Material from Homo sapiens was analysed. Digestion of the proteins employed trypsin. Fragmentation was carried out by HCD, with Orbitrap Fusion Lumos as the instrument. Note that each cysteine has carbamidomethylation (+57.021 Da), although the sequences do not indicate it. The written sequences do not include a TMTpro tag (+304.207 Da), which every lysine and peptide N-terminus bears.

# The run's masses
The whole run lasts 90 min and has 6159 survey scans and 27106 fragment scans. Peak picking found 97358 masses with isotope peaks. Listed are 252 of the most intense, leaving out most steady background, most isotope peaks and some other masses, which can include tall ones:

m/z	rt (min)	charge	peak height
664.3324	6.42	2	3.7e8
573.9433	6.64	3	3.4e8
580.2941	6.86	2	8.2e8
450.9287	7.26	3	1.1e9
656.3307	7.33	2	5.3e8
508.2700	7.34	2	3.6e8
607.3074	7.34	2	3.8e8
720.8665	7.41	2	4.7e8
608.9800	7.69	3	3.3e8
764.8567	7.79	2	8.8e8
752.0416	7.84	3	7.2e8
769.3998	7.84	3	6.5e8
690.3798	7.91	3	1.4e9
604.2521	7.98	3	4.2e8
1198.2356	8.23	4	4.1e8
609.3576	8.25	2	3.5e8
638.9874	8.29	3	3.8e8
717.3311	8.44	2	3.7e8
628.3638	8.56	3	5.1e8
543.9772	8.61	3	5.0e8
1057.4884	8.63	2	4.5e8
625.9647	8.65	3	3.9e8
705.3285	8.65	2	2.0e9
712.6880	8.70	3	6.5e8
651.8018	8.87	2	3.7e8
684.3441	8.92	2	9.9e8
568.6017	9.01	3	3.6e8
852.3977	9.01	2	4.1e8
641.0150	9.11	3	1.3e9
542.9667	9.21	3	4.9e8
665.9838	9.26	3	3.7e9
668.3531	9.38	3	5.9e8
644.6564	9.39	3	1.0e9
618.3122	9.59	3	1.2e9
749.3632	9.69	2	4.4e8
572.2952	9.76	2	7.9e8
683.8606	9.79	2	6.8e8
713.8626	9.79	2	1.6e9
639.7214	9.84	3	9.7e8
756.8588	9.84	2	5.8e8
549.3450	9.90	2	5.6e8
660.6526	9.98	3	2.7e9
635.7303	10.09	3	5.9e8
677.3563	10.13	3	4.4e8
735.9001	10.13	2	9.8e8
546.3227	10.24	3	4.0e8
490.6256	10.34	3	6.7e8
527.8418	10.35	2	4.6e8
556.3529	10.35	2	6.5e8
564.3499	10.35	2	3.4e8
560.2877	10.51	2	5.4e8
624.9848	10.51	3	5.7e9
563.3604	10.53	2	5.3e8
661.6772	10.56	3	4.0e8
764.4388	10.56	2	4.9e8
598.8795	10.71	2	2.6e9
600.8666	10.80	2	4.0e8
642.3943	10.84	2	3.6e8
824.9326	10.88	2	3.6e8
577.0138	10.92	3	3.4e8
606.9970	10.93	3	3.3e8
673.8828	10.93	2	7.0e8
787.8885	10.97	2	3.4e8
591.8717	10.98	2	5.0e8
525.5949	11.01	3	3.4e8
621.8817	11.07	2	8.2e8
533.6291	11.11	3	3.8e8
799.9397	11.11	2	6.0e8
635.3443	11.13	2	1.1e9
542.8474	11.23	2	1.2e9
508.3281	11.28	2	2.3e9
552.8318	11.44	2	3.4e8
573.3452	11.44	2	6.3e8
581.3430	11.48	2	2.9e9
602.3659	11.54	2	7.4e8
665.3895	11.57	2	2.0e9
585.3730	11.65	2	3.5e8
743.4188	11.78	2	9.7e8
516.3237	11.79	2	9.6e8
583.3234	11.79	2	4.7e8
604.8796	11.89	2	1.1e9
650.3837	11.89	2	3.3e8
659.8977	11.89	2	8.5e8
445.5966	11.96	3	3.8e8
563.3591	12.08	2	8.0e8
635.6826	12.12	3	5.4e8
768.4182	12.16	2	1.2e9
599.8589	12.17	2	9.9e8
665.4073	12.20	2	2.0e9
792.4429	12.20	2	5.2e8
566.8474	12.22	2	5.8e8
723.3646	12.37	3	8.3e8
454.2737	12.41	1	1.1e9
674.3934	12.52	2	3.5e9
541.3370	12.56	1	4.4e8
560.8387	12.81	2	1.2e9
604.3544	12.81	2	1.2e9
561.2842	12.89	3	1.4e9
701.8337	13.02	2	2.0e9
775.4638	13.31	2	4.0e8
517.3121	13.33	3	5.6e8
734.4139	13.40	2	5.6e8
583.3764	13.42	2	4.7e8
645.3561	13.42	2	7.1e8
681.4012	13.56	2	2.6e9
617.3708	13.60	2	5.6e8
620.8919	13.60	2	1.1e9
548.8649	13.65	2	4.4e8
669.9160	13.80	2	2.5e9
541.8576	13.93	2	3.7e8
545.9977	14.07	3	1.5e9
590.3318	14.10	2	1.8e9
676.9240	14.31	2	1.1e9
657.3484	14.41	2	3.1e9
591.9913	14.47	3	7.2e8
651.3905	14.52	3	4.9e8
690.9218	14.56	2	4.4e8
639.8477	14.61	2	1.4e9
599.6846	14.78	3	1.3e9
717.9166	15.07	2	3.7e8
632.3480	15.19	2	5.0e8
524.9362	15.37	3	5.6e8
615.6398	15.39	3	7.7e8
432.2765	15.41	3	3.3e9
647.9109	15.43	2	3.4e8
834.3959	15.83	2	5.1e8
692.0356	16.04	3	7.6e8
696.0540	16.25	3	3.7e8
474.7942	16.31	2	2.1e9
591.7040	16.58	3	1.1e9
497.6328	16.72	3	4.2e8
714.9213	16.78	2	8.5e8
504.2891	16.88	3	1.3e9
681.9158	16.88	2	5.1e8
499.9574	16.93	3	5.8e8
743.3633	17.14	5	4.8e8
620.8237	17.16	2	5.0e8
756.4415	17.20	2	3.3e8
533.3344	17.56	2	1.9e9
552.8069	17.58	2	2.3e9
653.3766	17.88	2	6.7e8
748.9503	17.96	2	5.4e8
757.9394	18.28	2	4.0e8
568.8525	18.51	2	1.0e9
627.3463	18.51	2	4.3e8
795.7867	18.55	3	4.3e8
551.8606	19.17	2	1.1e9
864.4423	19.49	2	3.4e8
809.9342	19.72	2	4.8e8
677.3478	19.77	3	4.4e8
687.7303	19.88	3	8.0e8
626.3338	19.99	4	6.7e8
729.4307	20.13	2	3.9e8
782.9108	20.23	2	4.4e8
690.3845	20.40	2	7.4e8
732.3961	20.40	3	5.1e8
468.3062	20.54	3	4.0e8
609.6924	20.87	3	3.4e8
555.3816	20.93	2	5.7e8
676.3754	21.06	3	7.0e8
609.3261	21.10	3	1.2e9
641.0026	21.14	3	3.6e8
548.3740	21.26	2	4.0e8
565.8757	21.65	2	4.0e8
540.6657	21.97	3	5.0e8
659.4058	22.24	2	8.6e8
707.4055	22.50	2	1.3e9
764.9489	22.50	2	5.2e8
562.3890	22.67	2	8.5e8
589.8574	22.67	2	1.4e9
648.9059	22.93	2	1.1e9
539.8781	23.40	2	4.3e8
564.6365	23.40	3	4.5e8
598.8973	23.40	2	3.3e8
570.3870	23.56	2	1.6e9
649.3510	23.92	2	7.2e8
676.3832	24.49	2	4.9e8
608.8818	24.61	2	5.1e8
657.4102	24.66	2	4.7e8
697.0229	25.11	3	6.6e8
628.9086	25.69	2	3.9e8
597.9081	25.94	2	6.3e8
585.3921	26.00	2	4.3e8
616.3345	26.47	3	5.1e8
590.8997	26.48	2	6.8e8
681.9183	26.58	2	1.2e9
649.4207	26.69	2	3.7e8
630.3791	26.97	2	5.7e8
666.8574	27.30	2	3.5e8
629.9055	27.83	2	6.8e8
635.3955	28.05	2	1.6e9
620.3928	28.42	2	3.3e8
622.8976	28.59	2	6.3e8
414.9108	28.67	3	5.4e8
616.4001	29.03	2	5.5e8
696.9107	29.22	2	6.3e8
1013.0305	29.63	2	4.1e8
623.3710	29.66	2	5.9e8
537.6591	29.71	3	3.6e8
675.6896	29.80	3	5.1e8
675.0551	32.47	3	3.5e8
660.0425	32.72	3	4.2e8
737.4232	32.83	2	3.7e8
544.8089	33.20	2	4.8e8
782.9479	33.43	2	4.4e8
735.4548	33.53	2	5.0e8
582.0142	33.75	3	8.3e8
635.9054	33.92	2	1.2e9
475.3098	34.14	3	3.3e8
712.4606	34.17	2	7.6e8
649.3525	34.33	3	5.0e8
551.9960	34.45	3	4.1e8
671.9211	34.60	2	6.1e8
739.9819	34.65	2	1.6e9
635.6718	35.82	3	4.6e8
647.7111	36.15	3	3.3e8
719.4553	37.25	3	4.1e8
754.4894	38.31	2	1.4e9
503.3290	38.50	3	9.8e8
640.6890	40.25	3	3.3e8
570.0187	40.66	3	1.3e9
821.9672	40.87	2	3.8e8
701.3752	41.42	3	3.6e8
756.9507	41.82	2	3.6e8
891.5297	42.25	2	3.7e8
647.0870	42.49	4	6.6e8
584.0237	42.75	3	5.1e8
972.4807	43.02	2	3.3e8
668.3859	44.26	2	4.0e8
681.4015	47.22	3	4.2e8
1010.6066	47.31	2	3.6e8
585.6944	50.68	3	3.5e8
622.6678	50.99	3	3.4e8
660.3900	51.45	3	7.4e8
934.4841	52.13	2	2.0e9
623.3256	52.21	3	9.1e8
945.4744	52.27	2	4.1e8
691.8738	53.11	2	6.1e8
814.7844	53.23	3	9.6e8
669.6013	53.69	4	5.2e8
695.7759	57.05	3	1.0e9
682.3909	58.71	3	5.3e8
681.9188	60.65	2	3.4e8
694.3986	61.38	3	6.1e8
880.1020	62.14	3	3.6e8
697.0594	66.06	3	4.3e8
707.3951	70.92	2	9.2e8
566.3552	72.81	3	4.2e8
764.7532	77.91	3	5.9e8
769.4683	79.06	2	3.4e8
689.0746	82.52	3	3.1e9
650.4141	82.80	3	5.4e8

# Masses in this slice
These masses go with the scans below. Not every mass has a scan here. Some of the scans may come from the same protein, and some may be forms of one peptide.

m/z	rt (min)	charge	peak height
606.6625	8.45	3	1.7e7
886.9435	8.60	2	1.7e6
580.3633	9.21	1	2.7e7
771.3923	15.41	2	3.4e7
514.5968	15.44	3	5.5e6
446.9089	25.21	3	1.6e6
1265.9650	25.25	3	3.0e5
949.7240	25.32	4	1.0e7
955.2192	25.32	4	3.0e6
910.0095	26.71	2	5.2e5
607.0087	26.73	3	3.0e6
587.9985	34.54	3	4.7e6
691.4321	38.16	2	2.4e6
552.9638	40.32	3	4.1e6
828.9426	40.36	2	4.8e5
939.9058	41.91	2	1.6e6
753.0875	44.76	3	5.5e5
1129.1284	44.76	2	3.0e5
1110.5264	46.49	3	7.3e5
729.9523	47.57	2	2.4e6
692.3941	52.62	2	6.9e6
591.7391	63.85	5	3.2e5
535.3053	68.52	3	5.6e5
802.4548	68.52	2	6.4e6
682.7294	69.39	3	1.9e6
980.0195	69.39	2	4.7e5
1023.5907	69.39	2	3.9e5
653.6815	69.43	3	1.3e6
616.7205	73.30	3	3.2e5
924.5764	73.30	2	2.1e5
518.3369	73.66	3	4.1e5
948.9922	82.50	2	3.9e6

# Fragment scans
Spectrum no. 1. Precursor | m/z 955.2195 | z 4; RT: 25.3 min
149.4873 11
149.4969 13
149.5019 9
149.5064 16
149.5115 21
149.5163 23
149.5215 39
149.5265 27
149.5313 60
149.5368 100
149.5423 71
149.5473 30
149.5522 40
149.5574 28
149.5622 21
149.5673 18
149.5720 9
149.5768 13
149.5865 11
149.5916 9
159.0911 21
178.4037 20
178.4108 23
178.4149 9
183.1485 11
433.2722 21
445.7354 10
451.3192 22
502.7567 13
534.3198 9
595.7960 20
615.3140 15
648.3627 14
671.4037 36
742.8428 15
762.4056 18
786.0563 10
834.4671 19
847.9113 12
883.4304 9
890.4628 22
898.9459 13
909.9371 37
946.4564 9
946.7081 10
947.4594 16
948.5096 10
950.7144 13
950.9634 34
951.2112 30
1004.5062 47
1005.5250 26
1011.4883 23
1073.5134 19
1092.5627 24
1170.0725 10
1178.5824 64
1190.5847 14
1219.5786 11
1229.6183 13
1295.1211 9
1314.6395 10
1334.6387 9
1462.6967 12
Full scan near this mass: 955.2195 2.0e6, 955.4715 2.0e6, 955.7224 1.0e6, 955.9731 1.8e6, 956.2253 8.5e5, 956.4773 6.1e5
Identified fragments: 451.3192: y1, 671.4037: y3, 834.4671: y4, 948.5096: y5, 1005.5250: y6, 1092.5627: y7, 1229.6183: y8, 615.3140: y8^2, 909.9371: y14^2, 1073.5134: y17^2, 1178.5824: y19^2, 786.0563: y19^3, 1314.6395: y22^2, 433.2722: b1, 534.3198: b2, 648.3627: b3, 762.4056: b4, 890.4628: b5, 1004.5062: b6, 1190.5847: b7, 1334.6387: b9, 1462.6967: b10, 1170.0725: y19-NH3^2, 950.7144: precursor-H2O^4, 950.9634: precursor-NH3^4, 159.0911: Imm-W, 951.2112: precursor-NH3^4+i
Sequence: QTNNQNWGSQPIAQQPLQGGDHSGNYGYK plus a sodium ion in place of a proton (+21.982 Da), site not determined
Assignment confidence: very likely, 90%
From: Heterogeneous nuclear ribonucleoprotein Q (SYNCRIP, O60506)

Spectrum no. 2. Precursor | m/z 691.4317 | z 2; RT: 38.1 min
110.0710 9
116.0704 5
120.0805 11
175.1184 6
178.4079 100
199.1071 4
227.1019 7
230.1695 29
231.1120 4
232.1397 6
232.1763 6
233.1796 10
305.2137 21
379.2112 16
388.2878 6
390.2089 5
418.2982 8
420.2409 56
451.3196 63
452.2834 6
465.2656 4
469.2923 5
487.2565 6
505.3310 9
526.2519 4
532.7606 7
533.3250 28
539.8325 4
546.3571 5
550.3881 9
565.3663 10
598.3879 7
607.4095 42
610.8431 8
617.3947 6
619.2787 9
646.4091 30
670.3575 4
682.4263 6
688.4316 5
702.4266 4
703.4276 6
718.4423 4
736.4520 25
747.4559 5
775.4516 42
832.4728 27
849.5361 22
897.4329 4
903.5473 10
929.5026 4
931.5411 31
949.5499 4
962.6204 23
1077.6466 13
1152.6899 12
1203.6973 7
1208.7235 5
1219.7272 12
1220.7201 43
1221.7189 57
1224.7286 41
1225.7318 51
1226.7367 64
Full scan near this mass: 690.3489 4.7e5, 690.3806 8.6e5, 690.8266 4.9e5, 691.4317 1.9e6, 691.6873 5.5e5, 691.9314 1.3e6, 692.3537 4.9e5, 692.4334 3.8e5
Identified fragments: 451.3196: y1, 550.3881: y2, 607.4095: y3, 736.4520: y4, 849.5361: y5, 962.6204: y6, 420.2409: b1, 533.3250: b2, 646.4091: b3, 775.4516: b4, 832.4728: b5, 931.5411: b6, 718.4423: y4-H2O, 505.3310: a2, 747.4559: a4, 903.5473: a6, 682.4263: precursor-H2O^2, 305.2137: intact tag
Sequence: DILEGVK
Assignment confidence: near certain, 99%
From: Mitochondrial mRNA pseudouridine synthase RPUSD3 (RPUSD3, Q6P087)

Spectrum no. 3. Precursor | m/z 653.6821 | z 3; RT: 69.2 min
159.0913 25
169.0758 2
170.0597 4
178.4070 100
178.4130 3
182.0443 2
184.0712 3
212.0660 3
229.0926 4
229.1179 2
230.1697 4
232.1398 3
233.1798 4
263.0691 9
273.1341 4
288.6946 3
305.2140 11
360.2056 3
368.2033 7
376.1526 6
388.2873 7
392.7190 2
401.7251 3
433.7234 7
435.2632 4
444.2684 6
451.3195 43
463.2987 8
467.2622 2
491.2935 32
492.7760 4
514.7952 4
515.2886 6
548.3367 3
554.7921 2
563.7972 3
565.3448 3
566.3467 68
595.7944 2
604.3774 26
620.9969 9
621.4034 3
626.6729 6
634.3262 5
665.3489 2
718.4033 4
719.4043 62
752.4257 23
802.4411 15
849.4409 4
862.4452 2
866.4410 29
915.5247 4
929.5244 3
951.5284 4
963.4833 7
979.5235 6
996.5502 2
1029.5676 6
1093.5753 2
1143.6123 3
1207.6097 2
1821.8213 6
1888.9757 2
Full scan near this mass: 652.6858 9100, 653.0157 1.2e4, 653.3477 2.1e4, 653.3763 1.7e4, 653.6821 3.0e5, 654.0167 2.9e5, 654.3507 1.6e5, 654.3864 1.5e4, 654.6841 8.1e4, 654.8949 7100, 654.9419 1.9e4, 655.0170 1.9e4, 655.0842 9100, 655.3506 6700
Identified fragments: 451.3195: y1, 566.3467: y2, 752.4257: y3, 491.2935: b1, 604.3774: b2, 719.4043: b3, 866.4410: b4, 979.5235: b5, 1093.5753: b6, 1207.6097: b7, 548.3367: y2-H2O, 368.2033: y3-NH3^2, 849.4409: y4-NH3, 963.4833: y5-NH3, 802.4411: b4-CH4SO, 915.5247: b5-CH4SO, 1029.5676: b6-CH4SO, 1143.6123: b7-CH4SO, 463.2987: a1, 951.5284: a5, 229.0926: int. NN, 229.1179: int. LD, 263.0691: int. DM[Oxidation], 376.1526: int. LDM[Oxidation], 159.0913: Imm-W, 305.2140: intact tag
Sequence: WLDM[Oxidation]LNNWDK
Assignment confidence: near certain, 99%
From: TBC1 domain family member 10A (TBC1D10A, Q9BXI6)

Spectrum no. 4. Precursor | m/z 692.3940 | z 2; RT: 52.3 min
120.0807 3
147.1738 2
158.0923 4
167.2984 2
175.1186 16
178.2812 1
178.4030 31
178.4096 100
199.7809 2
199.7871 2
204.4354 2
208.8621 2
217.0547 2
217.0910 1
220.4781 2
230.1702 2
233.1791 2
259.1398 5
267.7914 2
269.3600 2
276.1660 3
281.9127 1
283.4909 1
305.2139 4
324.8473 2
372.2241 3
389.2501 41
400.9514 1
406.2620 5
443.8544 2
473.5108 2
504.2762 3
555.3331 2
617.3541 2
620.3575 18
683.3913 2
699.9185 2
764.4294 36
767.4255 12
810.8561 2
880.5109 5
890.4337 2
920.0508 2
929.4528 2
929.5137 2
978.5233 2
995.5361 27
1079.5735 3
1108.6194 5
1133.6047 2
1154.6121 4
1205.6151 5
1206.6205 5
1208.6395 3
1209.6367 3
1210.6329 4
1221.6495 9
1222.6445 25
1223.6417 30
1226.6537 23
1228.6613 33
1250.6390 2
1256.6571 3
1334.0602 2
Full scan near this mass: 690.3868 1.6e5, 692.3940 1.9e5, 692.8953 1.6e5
Identified fragments: 175.1186: y1, 276.1660: y2, 389.2501: y3, 504.2762: y4, 764.4294: y6, 978.5233: y8, 406.2620: b1, 620.3575: b3, 767.4255: b4, 880.5109: b5, 995.5361: b6, 1108.6194: b7, 158.0923: y1-NH3, 259.1398: y2-NH3, 372.2241: y3-NH3, 683.3913: precursor-H2O^2, 120.0807: Imm-F, 305.2139: intact tag
Sequence: TVDFIDLTR
Assignment confidence: near certain, 99%
From: Isoform 5 of SUMO-interacting motif-containing protein 1 (SIMC1, Q8NDZ2-5)

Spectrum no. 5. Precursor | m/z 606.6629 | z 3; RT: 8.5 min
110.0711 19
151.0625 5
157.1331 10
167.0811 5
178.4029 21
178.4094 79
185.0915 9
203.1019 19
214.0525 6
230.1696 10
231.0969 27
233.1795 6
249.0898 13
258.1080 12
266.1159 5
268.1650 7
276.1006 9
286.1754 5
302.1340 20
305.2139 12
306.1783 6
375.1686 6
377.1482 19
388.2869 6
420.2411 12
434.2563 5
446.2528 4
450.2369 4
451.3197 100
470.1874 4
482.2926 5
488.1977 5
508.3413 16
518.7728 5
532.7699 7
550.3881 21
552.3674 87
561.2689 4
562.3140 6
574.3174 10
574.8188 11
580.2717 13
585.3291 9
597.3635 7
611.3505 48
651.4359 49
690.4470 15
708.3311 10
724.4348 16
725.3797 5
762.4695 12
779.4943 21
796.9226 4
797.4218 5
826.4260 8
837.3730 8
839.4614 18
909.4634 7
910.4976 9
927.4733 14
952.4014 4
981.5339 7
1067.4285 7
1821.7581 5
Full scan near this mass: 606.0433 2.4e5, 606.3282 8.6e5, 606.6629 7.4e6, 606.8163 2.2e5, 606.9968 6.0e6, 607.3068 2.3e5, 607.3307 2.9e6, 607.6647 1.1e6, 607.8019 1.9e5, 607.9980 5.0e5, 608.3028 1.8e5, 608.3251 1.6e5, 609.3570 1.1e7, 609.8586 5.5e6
Identified fragments: 451.3197: y1, 508.3413: y2, 446.2528: y5^2, 434.2563: b1, 562.3140: b3, 725.3797: b4, 826.4260: b5, 927.4733: b6, 532.7699: b7^2, 690.4470: y4-CH4SO, 909.4634: b6-H2O, 585.3291: precursor-CH4SO^3, 110.0711: Imm-H, 305.2139: intact tag
Sequence: EAGYTTHM[Oxidation]VGK
Assignment confidence: near certain, 99%
From: Arylsulfatase B (ARSB, P15848)

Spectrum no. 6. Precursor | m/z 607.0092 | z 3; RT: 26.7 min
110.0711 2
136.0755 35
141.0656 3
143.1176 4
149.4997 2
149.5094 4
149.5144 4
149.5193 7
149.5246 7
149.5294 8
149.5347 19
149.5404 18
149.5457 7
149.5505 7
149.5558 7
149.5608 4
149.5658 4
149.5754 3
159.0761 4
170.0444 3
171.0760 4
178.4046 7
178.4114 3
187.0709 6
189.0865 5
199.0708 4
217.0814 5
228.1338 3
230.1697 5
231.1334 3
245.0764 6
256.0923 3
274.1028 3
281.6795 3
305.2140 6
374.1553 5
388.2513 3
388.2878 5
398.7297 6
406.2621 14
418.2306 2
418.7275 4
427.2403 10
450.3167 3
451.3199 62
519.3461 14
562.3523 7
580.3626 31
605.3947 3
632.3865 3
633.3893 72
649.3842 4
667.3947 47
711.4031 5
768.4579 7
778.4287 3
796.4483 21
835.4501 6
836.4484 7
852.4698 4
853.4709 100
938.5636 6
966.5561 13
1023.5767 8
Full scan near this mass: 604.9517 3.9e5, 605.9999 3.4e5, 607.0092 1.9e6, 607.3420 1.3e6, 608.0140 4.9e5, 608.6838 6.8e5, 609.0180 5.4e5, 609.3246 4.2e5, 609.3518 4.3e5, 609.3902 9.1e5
Identified fragments: 451.3199: y1, 580.3626: y2, 667.3947: y3, 406.2621: b1, 519.3461: b2, 633.3893: b3, 796.4483: b4, 853.4709: b5, 966.5561: b6, 1023.5767: b7, 562.3523: y2-H2O, 281.6795: y2-H2O^2, 649.3842: y3-H2O, 778.4287: y4-H2O, 418.2306: y5-H2O^2, 836.4484: b5-NH3, 605.3947: a3, 768.4579: a4, 938.5636: a6, 159.0761: int. GE-CO, 187.0709: int. GE, 189.0865: int. ES-CO, 199.0708: int. ES-H2O, 217.0814: int. ES, 228.1338: int. LN, 256.0923: int. GES-H2O, 274.1028: int. GES, 136.0755: Imm-Y, 305.2140: intact tag
Sequence: TLNYGLGESEK
Assignment confidence: near certain, 99%
From: Protein-lysine N-methyltransferase SMYD4 (SMYD4, Q8IYR2)

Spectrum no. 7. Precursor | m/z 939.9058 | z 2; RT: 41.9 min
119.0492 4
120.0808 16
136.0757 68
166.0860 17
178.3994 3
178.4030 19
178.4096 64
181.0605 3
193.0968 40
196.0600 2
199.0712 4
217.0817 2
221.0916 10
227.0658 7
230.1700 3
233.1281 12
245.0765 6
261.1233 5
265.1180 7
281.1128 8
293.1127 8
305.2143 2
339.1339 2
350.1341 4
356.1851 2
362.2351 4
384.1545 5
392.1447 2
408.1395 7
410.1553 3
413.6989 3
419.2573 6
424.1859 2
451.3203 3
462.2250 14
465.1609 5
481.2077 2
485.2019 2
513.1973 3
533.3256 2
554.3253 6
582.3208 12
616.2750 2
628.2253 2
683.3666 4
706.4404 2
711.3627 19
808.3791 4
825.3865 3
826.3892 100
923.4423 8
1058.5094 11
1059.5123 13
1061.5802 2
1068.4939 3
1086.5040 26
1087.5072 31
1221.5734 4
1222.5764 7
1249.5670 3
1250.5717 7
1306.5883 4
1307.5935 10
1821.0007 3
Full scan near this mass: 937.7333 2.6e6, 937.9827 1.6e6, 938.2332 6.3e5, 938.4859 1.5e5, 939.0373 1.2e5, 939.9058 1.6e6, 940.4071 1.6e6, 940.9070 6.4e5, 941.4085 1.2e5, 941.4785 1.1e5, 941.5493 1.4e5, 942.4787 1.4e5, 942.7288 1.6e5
Identified fragments: 166.0860: y1, 281.1128: y2, 410.1553: y3, 362.2351: b1, 419.2573: b2, 582.3208: b3, 711.3627: b4, 826.3892: b5, 923.4423: b6, 1086.5040: b7, 1249.5670: b8, 1306.5883: b9, 392.1447: y3-H2O, 808.3791: b5-H2O, 1068.4939: b7-H2O, 554.3253: a3, 683.3666: a4, 1058.5094: a7, 1221.5734: a8, 193.0968: int. GY-CO, 217.0817: int. ED-CO, 221.0916: int. GY, 227.0658: int. ED-H2O, 233.1281: int. PY-CO, 245.0765: int. ED, 261.1233: int. PY, 265.1180: int. YE-CO, 293.1127: int. YE, 350.1341: int. GYE, 384.1545: int. YYG, 408.1395: int. YED, 424.1859: int. PYY, 465.1609: int. GYED, 481.2077: int. PYYG, 513.1973: int. YGYE, 120.0808: Imm-F, 136.0757: Imm-Y, 305.2143: intact tag, 1059.5123: a7+i, 1087.5072: b7+i
Sequence: GGYEDPYYGYEDF
Assignment confidence: near certain, 99%
From: Heterogeneous nuclear ribonucleoprotein Q (SYNCRIP, O60506)

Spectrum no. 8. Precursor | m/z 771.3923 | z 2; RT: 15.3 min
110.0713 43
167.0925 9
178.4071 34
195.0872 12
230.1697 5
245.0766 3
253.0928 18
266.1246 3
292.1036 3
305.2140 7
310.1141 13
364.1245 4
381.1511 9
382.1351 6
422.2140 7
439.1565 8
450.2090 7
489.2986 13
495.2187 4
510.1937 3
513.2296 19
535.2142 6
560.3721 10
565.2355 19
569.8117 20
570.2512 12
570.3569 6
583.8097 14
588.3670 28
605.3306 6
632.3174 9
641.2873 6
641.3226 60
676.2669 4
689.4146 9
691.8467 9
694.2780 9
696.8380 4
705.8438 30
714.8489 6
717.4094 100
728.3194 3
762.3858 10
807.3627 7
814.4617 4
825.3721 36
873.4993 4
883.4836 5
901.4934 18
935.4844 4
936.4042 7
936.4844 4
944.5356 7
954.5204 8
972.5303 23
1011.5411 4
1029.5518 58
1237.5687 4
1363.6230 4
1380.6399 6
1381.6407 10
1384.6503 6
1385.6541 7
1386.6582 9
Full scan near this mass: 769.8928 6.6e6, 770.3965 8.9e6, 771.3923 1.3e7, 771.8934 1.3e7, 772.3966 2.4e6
Identified fragments: 513.2296: y4, 570.2512: y5, 641.2873: y6, 728.3194: y7, 825.3721: y8, 489.2986: b2, 588.3670: b3, 717.4094: b4, 814.4617: b5, 901.4934: b6, 972.5303: b7, 1029.5518: b8, 583.8097: b9^2, 641.3226: b10^2, 705.8438: b11^2, 495.2187: y4-H2O, 807.3627: y8-H2O, 936.4042: y9-H2O, 570.3569: b3-H2O, 883.4836: b6-H2O, 954.5204: b7-H2O, 1011.5411: b8-H2O, 632.3174: b10-H2O^2, 696.8380: b11-H2O^2, 560.3721: a3, 689.4146: a4, 873.4993: a6, 944.5356: a7, 762.3858: precursor-H2O^2, 167.0925: int. GH-CO, 195.0872: int. GH, 245.0766: int. DE, 253.0928: int. HD, 266.1246: int. AGH, 310.1141: int. GHD, 364.1245: int. HDE-H2O, 381.1511: int. AGHD, 382.1351: int. HDE, 439.1565: int. GHDE, 450.2090: int. PSAGH, 565.2355: int. PSAGHD, 110.0713: Imm-H, 305.2140: intact tag
Sequence: PSVEPSAGHDEL
Assignment confidence: near certain, 99%
From: Stromal cell-derived factor 2-like protein 1 (SDF2L1, Q9HCN8)

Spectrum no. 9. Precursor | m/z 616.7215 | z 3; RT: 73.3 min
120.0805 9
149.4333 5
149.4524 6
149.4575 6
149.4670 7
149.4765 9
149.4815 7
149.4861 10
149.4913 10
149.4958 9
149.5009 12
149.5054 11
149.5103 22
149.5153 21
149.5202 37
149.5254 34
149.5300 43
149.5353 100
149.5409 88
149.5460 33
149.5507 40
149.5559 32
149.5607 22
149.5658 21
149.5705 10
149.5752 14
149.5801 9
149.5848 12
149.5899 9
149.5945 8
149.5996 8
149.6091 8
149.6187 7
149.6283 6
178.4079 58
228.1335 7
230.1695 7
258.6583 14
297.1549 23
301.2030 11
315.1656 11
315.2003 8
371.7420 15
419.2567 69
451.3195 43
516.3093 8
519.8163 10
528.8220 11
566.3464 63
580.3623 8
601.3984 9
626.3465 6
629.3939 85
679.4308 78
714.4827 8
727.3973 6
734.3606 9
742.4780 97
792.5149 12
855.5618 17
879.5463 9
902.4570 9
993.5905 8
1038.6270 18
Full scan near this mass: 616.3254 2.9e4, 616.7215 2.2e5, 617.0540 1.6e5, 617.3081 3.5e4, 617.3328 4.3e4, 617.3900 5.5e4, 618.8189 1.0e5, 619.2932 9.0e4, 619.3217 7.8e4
Identified fragments: 451.3195: y1, 566.3464: y2, 679.4308: y3, 792.5149: y4, 879.5463: y5, 993.5905: y6, 419.2567: b1, 516.3093: b2, 629.3939: b3, 742.4780: b4, 855.5618: b5, 1038.6270: b7-H2O, 601.3984: a3, 714.4827: a4, 297.1549: int. INS-H2O, 315.1656: int. INS
Sequence: NPLIINSIIDK
Assignment confidence: near certain, 99%
From: Dimethyladenosine transferase (DIMT1, Q9UNQ2)

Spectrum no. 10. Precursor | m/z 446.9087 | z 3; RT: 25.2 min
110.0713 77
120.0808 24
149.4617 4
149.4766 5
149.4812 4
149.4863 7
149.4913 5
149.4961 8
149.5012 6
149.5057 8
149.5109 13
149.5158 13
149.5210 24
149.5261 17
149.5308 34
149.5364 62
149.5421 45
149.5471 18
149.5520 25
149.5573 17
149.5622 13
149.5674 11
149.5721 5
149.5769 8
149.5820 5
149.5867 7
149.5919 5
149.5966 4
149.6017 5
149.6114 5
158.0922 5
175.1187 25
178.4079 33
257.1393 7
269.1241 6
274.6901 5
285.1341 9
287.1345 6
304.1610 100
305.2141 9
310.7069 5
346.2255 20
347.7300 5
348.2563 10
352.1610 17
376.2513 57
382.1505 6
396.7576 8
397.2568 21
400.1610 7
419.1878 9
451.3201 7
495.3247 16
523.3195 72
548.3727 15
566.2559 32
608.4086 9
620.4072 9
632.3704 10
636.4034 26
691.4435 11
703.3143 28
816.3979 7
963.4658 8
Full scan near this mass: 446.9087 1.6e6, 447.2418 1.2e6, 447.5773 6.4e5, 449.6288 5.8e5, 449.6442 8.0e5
Identified fragments: 175.1187: y1, 304.1610: y2, 419.1878: y3, 566.2559: y4, 703.3143: y5, 352.1610: y5^2, 816.3979: y6, 963.4658: y7, 376.2513: b1, 523.3195: b2, 636.4034: b3, 158.0922: y1-NH3, 287.1345: y2-NH3, 348.2563: a1, 495.3247: a2, 608.4086: a3, 257.1393: int. HF-CO, 285.1341: int. HF, 400.1610: int. HFD, 110.0713: Imm-H, 120.0808: Imm-F, 305.2141: intact tag
Sequence: AFIHFDER
Assignment confidence: near certain, 99%
From: Heterogeneous nuclear ribonucleoprotein Q (SYNCRIP, O60506)

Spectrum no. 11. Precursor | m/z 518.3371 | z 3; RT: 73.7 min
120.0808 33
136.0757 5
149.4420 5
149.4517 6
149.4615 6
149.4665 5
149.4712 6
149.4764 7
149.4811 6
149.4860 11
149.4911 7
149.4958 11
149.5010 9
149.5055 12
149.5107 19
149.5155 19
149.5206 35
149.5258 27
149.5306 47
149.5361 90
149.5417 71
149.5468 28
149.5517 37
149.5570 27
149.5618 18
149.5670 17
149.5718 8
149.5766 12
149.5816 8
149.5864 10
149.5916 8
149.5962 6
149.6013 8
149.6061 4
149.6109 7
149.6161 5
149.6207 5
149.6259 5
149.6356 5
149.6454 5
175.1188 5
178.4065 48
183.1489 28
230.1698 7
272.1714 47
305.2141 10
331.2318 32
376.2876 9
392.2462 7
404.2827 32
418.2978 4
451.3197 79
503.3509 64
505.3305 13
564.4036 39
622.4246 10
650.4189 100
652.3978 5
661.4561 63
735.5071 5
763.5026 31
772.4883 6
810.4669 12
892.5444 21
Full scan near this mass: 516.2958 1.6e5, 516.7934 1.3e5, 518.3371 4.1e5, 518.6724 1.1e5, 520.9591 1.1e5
Identified fragments: 451.3197: y1, 564.4036: y2, 661.4561: y3, 331.2318: y3^2, 404.2827: b1, 503.3509: b2, 650.4189: b3, 763.5026: b4, 892.5444: b5, 772.4883: y4-H2O, 376.2876: a1, 622.4246: a3, 735.5071: a4, 120.0808: Imm-F, 305.2141: intact tag
Sequence: VVFLEPLK
Assignment confidence: near certain, 99%
From: Amphoterin-induced protein 2 (AMIGO2, Q86SJ2)

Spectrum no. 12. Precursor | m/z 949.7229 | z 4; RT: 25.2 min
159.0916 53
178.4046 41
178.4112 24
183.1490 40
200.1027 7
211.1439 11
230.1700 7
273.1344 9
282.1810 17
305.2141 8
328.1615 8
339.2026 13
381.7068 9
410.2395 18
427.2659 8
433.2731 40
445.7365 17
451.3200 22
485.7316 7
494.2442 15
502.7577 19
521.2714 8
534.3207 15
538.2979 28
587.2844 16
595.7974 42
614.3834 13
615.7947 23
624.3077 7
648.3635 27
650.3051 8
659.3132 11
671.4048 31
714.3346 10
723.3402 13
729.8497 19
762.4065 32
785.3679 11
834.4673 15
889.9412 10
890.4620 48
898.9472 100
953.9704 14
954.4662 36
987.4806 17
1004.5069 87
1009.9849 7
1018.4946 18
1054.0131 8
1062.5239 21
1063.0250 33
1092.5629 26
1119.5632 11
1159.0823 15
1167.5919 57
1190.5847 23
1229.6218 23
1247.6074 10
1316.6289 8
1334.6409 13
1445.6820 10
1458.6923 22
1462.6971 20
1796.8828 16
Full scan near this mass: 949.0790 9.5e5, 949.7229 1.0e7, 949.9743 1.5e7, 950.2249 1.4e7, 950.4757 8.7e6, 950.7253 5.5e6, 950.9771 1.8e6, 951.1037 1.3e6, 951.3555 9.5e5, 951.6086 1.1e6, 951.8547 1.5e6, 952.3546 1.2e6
Compared with scan 1, this peptide measures about 21.99 Da lighter. Recurring here: scan 1's b7, b9, b10, y1, y3, y4, y7 and y8. Shifted by that mass, divided by the ion's charge: that scan's y14^2 to 898.9472, y17^2 to 1062.5239, y19^2 to 1167.5919.
Identified fragments: 451.3200: y1, 614.3834: y2, 671.4048: y3, 834.4673: y4, 1092.5629: y7, 1229.6218: y8, 1458.6923: y11, 729.8497: y11^2, 1796.8828: y14, 898.9472: y14^2, 1062.5239: y17^2, 1167.5919: y19^2, 433.2731: b1, 534.3207: b2, 648.3635: b3, 762.4065: b4, 890.4620: b5, 1004.5069: b6, 1190.5847: b7, 1247.6074: b8, 1334.6409: b9, 1462.6971: b10, 785.3679: y12-NH3^2, 889.9412: y14-H2O^2, 953.9704: y15-H2O^2, 954.4662: y15-NH3^2, 1018.4946: y16-NH3^2, 1054.0131: y17-NH3^2, 1159.0823: y19-NH3^2, 987.4806: b6-NH3, 1316.6289: b9-H2O, 1445.6820: b10-NH3, 183.1490: int. PI-CO, 200.1027: int. AQ, 211.1439: int. PI, 282.1810: int. PIA, 328.1615: int. AQQ, 339.2026: int. QPI, 410.2395: int. QPIA, 538.2979: int. PIAQQ, 159.0916: Imm-W, 305.2141: intact tag, 1063.0250: y17^2+i
Sequence: QTNNQNWGSQPIAQQPLQGGDHSGNYGYK
Assignment confidence: near certain, 99%
From: Heterogeneous nuclear ribonucleoprotein Q (SYNCRIP, O60506)

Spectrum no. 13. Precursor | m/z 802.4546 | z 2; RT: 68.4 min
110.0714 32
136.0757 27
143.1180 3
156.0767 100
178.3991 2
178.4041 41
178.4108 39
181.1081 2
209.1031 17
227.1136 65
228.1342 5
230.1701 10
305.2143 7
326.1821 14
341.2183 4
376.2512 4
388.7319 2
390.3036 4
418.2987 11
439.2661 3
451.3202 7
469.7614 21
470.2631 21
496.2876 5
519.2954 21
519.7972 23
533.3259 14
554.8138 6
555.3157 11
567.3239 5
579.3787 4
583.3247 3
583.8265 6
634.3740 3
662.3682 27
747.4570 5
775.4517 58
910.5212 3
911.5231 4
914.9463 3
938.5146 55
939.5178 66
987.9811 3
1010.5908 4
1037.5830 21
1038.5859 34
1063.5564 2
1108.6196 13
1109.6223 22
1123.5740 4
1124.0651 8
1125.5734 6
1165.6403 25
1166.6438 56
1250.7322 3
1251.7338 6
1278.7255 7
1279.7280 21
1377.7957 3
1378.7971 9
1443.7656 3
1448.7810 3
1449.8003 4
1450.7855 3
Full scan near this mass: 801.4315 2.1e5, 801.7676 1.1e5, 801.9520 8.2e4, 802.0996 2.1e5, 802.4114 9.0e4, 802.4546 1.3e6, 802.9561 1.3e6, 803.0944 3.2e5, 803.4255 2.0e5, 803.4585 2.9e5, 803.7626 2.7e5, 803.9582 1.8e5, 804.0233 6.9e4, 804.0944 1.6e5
Identified fragments: 156.0767: y1, 227.1136: y2, 326.1821: y3, 439.2661: y4, 496.2876: y5, 567.3239: y6, 418.2987: b1, 533.3259: b2, 662.3682: b3, 775.4517: b4, 938.5146: b5, 1037.5830: b6, 1108.6196: b7, 1165.6403: b8, 1278.7255: b9, 1377.7957: b10, 209.1031: y2-H2O, 390.3036: a1, 634.3740: a3, 747.4570: a4, 910.5212: a5, 1250.7322: a9, 228.1342: int. VAG, 341.2183: int. VAGL, 110.0714: Imm-H, 136.0757: Imm-Y, 305.2143: intact tag
Sequence: LDEIYVAGLVAH
Assignment confidence: near certain, 99%
From: Heterogeneous nuclear ribonucleoprotein Q (SYNCRIP, O60506)

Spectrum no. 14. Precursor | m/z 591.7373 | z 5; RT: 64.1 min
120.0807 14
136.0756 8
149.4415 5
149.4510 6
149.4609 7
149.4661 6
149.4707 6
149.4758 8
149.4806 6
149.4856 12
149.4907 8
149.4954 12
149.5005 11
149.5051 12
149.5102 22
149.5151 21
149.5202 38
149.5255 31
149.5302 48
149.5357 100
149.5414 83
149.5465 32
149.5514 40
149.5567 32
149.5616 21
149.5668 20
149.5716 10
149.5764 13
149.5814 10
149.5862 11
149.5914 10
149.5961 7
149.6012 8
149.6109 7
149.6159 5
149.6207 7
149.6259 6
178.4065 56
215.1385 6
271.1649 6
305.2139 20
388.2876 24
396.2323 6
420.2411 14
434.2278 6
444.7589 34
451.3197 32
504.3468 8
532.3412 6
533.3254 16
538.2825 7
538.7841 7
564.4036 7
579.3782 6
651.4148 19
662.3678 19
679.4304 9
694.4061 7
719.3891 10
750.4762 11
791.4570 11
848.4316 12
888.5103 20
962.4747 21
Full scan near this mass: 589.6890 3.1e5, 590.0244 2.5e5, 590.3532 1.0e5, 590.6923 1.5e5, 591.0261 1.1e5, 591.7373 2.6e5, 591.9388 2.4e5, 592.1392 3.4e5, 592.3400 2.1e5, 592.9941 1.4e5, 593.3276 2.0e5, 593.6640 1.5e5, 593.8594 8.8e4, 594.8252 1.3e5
Identified fragments: 451.3197: y1, 579.3782: y2, 694.4061: y3, 791.4570: y4, 396.2323: y4^2, 888.5103: y5, 444.7589: y5^2, 420.2411: b1, 533.3254: b2, 662.3678: b3, 719.3891: b4, 848.4316: b5, 962.4747: b6, 651.4148: int. FAK, 120.0807: Imm-F, 305.2139: intact tag
Sequence: DLEGENIEIVFAKPPDQK
Assignment confidence: near certain, 99%
From: Heterogeneous nuclear ribonucleoprotein Q (SYNCRIP, O60506)

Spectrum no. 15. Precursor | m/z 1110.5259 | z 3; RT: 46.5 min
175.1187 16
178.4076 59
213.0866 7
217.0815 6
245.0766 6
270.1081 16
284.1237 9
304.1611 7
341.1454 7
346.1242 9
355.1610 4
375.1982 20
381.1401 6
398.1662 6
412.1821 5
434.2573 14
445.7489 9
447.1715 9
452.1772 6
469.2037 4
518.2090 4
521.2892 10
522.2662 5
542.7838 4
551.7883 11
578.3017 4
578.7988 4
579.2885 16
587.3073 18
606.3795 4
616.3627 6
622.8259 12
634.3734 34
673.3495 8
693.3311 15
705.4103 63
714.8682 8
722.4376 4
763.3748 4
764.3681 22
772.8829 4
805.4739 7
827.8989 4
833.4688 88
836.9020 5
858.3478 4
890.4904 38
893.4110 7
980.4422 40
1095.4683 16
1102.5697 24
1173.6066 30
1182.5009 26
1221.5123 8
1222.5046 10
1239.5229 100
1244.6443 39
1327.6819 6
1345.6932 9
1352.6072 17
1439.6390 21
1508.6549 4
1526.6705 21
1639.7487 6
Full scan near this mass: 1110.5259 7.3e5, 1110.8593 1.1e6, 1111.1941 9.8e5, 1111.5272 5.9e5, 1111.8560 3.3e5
Identified fragments: 175.1187: y1, 304.1611: y2, 375.1982: y3, 522.2662: y4, 579.2885: y5, 693.3311: y6, 764.3681: y7, 893.4110: y8, 980.4422: y9, 1095.4683: y10, 1182.5009: y11, 1239.5229: y12, 1352.6072: y13, 1439.6390: y14, 1526.6705: y15, 1639.7487: y16, 434.2573: b1, 521.2892: b2, 634.3734: b3, 705.4103: b4, 833.4688: b5, 890.4904: b6, 1102.5697: b8, 1173.6066: b9, 1244.6443: b10, 1345.6932: b11, 1221.5123: y12-H2O, 1222.5046: y12-NH3, 1508.6549: y15-H2O, 616.3627: b3-H2O, 1327.6819: b11-H2O, 606.3795: a3, 805.4739: a5, 213.0866: int. PD, 217.0815: int. TD, 245.0766: int. DE, 270.1081: int. GPD, 284.1237: int. PDA, 341.1454: int. GPDA, 346.1242: int. TDE, 355.1610: int. PDAA, 398.1662: int. QGPD, 447.1715: int. TTDE
Sequence: ESLAQGPDAATTDELSSLGSDSEANGFAER
Assignment confidence: near certain, 99%
From: TBC1 domain family member 10A (TBC1D10A, Q9BXI6)

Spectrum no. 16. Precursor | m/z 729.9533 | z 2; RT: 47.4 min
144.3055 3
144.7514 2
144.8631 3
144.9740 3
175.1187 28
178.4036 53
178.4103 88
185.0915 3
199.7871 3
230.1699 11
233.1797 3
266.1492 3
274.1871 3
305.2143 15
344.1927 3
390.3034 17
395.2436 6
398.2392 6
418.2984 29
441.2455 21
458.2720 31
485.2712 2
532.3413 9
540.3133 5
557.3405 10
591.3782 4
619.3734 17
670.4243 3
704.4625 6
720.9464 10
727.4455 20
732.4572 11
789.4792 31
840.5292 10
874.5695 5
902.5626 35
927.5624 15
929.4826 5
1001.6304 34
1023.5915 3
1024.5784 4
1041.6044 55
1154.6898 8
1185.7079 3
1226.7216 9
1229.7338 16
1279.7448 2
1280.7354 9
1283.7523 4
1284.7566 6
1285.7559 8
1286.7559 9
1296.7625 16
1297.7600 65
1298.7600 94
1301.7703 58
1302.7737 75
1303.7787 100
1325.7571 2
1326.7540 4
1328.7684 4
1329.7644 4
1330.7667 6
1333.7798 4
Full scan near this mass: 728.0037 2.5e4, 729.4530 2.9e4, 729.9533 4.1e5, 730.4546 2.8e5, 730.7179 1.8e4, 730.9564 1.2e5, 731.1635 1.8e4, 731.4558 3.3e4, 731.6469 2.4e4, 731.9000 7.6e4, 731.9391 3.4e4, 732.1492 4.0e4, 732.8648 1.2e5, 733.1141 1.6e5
Identified fragments: 175.1187: y1, 274.1871: y2, 458.2720: y4, 557.3405: y5, 670.4243: y6, 727.4455: y7, 840.5292: y8, 927.5624: y9, 1041.6044: y10, 418.2984: b1, 532.3413: b2, 619.3734: b3, 732.4572: b4, 789.4792: b5, 902.5626: b6, 1001.6304: b7, 1185.7079: b9, 344.1927: y3-NH3, 441.2455: y4-NH3, 540.3133: y5-NH3, 1023.5915: y10-H2O, 1024.5784: y10-NH3, 390.3034: a1, 591.3782: a3, 704.4625: a4, 874.5695: a6, 720.9464: precursor-H2O^2, 305.2143: intact tag
Sequence: INSIGIVPSVR
Assignment confidence: near certain, 99%
From: Prenylcysteine oxidase 1 (PCYOX1, Q9UHG3)

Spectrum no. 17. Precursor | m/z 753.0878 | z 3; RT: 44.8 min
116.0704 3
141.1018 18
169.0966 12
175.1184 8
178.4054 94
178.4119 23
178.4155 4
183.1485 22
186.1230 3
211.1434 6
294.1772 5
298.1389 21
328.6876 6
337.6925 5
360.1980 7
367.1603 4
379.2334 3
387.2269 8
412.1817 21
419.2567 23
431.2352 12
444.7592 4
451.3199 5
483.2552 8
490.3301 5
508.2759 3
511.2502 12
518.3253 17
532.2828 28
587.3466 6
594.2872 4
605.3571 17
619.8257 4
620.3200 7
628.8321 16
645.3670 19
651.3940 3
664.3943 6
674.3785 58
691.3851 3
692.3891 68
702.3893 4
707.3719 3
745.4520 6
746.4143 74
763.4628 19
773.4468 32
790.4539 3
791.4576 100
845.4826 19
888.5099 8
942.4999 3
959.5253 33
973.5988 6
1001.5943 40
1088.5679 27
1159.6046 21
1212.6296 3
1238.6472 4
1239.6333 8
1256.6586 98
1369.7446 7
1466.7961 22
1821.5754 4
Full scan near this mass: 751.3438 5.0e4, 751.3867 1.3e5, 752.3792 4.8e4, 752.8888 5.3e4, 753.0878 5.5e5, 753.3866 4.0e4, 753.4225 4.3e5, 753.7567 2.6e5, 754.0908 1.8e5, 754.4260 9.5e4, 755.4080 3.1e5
Identified fragments: 175.1184: y1, 360.1980: y3, 431.2352: y4, 532.2828: y5, 645.3670: y6, 746.4143: y7, 845.4826: y8, 959.5253: y9, 1088.5679: y10, 1159.6046: y11, 1256.6586: y12, 628.8321: y12^2, 1369.7446: y13, 1466.7961: y14, 419.2567: b1, 518.3253: b2, 605.3571: b3, 692.3891: b4, 791.4576: b5, 888.5099: b6, 1001.5943: b7, 942.4999: y9-NH3, 1238.6472: y12-H2O, 1239.6333: y12-NH3, 619.8257: y12-H2O^2, 620.3200: y12-NH3^2, 587.3466: b3-H2O, 674.3785: b4-H2O, 773.4468: b5-H2O, 490.3301: a2, 664.3943: a4, 763.4628: a5, 973.5988: a7, 141.1018: int. PA-CO, 169.0966: int. PA, 183.1485: int. PL-CO, 211.1434: int. PL, 298.1389: int. PAE, 379.2334: int. PLPA, 412.1817: int. PAEN, 508.2759: int. PLPAE, 511.2502: int. PAENV
Sequence: NVSSVPLPAENVTITAGQR
Assignment confidence: near certain, 99%
From: Ubiquitin-associated protein 2-like (UBAP2L, Q14157)

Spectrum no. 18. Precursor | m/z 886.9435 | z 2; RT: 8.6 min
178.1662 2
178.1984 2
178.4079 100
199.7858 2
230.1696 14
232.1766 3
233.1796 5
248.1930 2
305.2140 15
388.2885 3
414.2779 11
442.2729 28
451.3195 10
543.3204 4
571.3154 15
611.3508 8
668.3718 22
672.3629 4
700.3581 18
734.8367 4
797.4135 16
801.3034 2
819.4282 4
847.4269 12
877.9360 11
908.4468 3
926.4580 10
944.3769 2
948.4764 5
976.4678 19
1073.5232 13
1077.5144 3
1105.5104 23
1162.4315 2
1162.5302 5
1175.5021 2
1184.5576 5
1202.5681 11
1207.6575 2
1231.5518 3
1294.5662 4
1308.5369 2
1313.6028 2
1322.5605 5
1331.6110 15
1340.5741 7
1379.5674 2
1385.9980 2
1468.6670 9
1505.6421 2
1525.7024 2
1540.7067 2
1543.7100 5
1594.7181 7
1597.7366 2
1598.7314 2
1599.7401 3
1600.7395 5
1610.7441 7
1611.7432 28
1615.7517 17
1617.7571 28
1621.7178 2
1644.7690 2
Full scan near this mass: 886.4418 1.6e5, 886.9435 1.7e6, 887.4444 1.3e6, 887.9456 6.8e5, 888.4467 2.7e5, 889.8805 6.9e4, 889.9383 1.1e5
Identified fragments: 451.3195: y1, 611.3508: y2, 668.3718: y3, 797.4135: y4, 926.4580: y5, 1073.5232: y6, 1202.5681: y7, 1331.6110: y8, 442.2729: b1, 571.3154: b2, 700.3581: b3, 847.4269: b4, 976.4678: b5, 1105.5104: b6, 1162.5302: b7, 1322.5605: b8, 908.4468: y5-H2O, 1184.5576: y7-H2O, 1313.6028: y8-H2O, 414.2779: a1, 543.3204: a2, 672.3629: a3, 819.4282: a4, 948.4764: a5, 1077.5144: a6, 1294.5662: a8, 877.9360: precursor-H2O^2, 305.2140: intact tag
Sequence: HEEFEEGCK
Assignment confidence: near certain, 99%
From: Isoform 2 of Glyoxalase domain-containing protein 4 (GLOD4, Q9HC38-2) (or a close relative)

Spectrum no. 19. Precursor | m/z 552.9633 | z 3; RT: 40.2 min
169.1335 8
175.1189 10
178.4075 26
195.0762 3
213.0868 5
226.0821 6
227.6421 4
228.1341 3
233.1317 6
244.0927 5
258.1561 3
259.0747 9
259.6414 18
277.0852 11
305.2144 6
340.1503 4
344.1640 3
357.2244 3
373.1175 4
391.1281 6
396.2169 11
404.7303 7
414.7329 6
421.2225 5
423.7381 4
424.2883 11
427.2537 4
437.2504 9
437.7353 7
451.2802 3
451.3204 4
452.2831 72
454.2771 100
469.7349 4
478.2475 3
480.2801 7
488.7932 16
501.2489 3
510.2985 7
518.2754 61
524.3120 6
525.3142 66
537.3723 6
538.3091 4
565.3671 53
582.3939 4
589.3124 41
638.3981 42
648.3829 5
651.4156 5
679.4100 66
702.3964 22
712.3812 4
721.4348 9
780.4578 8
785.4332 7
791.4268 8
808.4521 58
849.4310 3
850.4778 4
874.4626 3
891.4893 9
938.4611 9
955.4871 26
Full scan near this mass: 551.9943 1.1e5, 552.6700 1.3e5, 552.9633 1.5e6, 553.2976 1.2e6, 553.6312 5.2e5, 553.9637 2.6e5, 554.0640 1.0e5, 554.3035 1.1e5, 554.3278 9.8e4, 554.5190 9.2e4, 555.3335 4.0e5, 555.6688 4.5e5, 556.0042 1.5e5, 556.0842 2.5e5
Identified fragments: 175.1189: y1, 421.2225: y3, 518.2754: y4, 259.6414: y4^2, 589.3124: y5, 702.3964: y6, 849.4310: y7, 452.2831: b1, 565.3671: b2, 679.4100: b3, 808.4521: b4, 955.4871: b5, 258.1561: y2-CH4SO, 357.2244: y3-CH4SO, 454.2771: y4-CH4SO, 501.2489: y4-NH3, 227.6421: y4-CH4SO^2, 525.3142: y5-CH4SO, 638.3981: y6-CH4SO, 785.4332: y7-CH4SO, 791.4268: b4-NH3, 891.4893: b5-CH4SO, 938.4611: b5-NH3, 424.2883: a1, 537.3723: a2, 651.4156: a3, 780.4578: a4, 226.0821: int. NE-H2O, 228.1341: int. LN, 244.0927: int. NE, 259.0747: int. EM[Oxidation]-H2O, 277.0852: int. EM[Oxidation], 344.1640: int. PVM[Oxidation], 373.1175: int. NEM[Oxidation]-H2O, 391.1281: int. NEM[Oxidation], 305.2144: intact tag
Sequence: FLNEM[Oxidation]IAPVM[Oxidation]R
Assignment confidence: near certain, 99%
From: Prenylcysteine oxidase 1 (PCYOX1, Q9UHG3)

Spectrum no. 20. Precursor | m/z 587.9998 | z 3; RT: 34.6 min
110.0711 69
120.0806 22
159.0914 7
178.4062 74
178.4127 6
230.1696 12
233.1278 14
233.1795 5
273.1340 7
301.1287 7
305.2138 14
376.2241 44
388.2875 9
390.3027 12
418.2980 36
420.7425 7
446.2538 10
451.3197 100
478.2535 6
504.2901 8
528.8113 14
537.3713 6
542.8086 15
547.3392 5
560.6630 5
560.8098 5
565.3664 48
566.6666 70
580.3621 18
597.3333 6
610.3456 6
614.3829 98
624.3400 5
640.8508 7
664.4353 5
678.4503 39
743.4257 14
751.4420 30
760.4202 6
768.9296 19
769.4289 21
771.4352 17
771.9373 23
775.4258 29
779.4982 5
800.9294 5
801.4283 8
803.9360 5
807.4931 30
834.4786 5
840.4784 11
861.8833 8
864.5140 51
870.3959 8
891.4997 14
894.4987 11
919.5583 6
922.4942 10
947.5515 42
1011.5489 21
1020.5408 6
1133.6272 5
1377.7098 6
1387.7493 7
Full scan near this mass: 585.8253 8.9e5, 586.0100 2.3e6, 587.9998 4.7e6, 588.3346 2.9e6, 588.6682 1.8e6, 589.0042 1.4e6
Identified fragments: 451.3197: y1, 614.3829: y2, 751.4420: y3, 376.2241: y3^2, 478.2535: y5^2, 418.2980: b1, 565.3664: b2, 678.4503: b3, 807.4931: b4, 864.5140: b5, 1011.5489: b6, 834.4786: y4-CH4SO, 891.4997: y5-CH4SO, 446.2538: y5-CH4SO^2, 1020.5408: y6-CH4SO, 1133.6272: y7-CH4SO, 947.5515: b6-CH4SO, 390.3027: a1, 537.3713: a2, 779.4982: a4, 566.6666: precursor-CH4SO^3, 273.1340: int. HY-CO, 301.1287: int. HY, 110.0711: Imm-H, 120.0806: Imm-F, 305.2138: intact tag
Sequence: LFLEGM[Oxidation]HYK
Assignment confidence: near certain, 99%
From: Rab5 GDP/GTP exchange factor (RABGEF1, Q9UJ41)

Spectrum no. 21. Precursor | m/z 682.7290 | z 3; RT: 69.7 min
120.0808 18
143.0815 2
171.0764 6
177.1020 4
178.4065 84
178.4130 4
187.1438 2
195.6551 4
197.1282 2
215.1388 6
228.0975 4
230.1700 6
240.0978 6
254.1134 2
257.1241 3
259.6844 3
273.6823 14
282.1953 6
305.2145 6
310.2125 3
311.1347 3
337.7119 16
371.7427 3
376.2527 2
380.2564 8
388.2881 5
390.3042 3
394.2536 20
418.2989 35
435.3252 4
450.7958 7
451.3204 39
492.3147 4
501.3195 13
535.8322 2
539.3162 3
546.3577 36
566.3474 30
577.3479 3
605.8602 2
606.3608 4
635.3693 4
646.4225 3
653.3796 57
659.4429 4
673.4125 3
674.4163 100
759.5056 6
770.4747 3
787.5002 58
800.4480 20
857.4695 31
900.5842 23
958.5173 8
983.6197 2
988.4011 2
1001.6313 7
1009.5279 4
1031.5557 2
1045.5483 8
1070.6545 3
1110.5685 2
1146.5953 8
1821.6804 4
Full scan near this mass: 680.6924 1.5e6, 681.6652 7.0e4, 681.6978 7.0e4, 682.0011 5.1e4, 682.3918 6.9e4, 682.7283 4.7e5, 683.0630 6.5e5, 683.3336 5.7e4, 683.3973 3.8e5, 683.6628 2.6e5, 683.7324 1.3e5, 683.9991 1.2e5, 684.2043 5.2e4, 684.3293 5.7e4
Identified fragments: 451.3204: y1, 566.3474: y2, 653.3796: y3, 800.4480: y4, 857.4695: y5, 958.5173: y6, 1045.5483: y7, 1146.5953: y8, 418.2989: b1, 546.3577: b2, 674.4163: b3, 787.5002: b4, 900.5842: b5, 1001.6313: b6, 635.3693: y3-H2O, 770.4747: b4-NH3, 983.6197: b6-H2O, 1070.6545: b7-H2O, 390.3042: a1, 646.4225: a3, 759.5056: a4, 187.1438: int. LT-CO, 197.1282: int. LT-H2O, 215.1388: int. LT, 257.1241: int. QQ, 120.0808: Imm-F, 305.2145: intact tag
Sequence: IQQILTSTGFSDK
Assignment confidence: near certain, 99%
From: Dimethyladenosine transferase (DIMT1, Q9UNQ2)

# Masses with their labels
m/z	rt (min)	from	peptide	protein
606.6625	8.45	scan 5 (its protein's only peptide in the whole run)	EAGYTTHM[Oxidation]VGK	ARSB (rests on one peptide)
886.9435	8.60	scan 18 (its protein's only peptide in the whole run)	HEEFEEGCK	GLOD4 (or a close relative) (rests on one peptide)
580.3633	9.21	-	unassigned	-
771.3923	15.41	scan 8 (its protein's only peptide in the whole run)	PSVEPSAGHDEL	SDF2L1 (rests on one peptide)
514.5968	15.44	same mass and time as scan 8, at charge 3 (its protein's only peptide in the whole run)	PSVEPSAGHDEL	SDF2L1 (rests on one peptide)
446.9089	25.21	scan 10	AFIHFDER	SYNCRIP
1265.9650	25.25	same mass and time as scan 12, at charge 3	QTNNQNWGSQPIAQQPLQGGDHSGNYGYK	SYNCRIP
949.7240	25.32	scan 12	QTNNQNWGSQPIAQQPLQGGDHSGNYGYK	SYNCRIP
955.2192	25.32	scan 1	QTNNQNWGSQPIAQQPLQGGDHSGNYGYK + a sodium ion in place of a proton (+21.982 Da) (site open)	SYNCRIP
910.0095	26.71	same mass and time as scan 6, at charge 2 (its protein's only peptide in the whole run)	TLNYGLGESEK	SMYD4 (rests on one peptide)
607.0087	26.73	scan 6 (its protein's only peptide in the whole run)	TLNYGLGESEK	SMYD4 (rests on one peptide)
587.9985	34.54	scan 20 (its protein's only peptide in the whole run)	LFLEGM[Oxidation]HYK	RABGEF1 (rests on one peptide)
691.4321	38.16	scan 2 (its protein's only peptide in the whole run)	DILEGVK	RPUSD3 (rests on one peptide)
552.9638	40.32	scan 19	FLNEM[Oxidation]IAPVM[Oxidation]R	PCYOX1
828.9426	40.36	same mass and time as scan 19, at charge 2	FLNEM[Oxidation]IAPVM[Oxidation]R	PCYOX1
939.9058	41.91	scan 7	GGYEDPYYGYEDF	SYNCRIP
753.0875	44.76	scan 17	NVSSVPLPAENVTITAGQR	UBAP2L
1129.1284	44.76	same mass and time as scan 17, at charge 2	NVSSVPLPAENVTITAGQR	UBAP2L
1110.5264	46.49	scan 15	ESLAQGPDAATTDELSSLGSDSEANGFAER	TBC1D10A
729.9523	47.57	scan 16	INSIGIVPSVR	PCYOX1
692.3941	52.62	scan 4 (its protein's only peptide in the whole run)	TVDFIDLTR	SIMC1 (rests on one peptide)
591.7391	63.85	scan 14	DLEGENIEIVFAKPPDQK	SYNCRIP
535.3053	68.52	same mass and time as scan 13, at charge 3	LDEIYVAGLVAH	SYNCRIP
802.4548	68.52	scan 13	LDEIYVAGLVAH	SYNCRIP
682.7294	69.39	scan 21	IQQILTSTGFSDK	DIMT1
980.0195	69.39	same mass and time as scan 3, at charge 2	WLDM[Oxidation]LNNWDK	TBC1D10A
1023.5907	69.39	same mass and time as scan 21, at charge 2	IQQILTSTGFSDK	DIMT1
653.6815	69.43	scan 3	WLDM[Oxidation]LNNWDK	TBC1D10A
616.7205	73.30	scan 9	NPLIINSIIDK	DIMT1
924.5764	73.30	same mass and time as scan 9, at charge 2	NPLIINSIIDK	DIMT1
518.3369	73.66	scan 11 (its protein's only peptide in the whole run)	VVFLEPLK	AMIGO2 (rests on one peptide)
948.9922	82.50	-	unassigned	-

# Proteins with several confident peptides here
- Scans 1, 7, 10, 12, 13 and 14: 5 peptides of Heterogeneous nuclear ribonucleoprotein Q (SYNCRIP, O60506). These scans cover residues 43-54, 374-381, 395-412, 479-491 and 579-607 of its 623 residues.
- Scans 3 and 15: 2 peptides of TBC1 domain family member 10A (TBC1D10A, Q9BXI6). These scans cover residues 24-53 and 86-95 of its 508 residues.
- Scans 9 and 21: 2 peptides of Dimethyladenosine transferase (DIMT1, Q9UNQ2). These scans cover residues 41-51 and 276-288 of its 313 residues.
- Scans 16 and 19: 2 peptides of Prenylcysteine oxidase 1 (PCYOX1, Q9UHG3). These scans cover residues 212-222 and 380-390 of its 505 residues.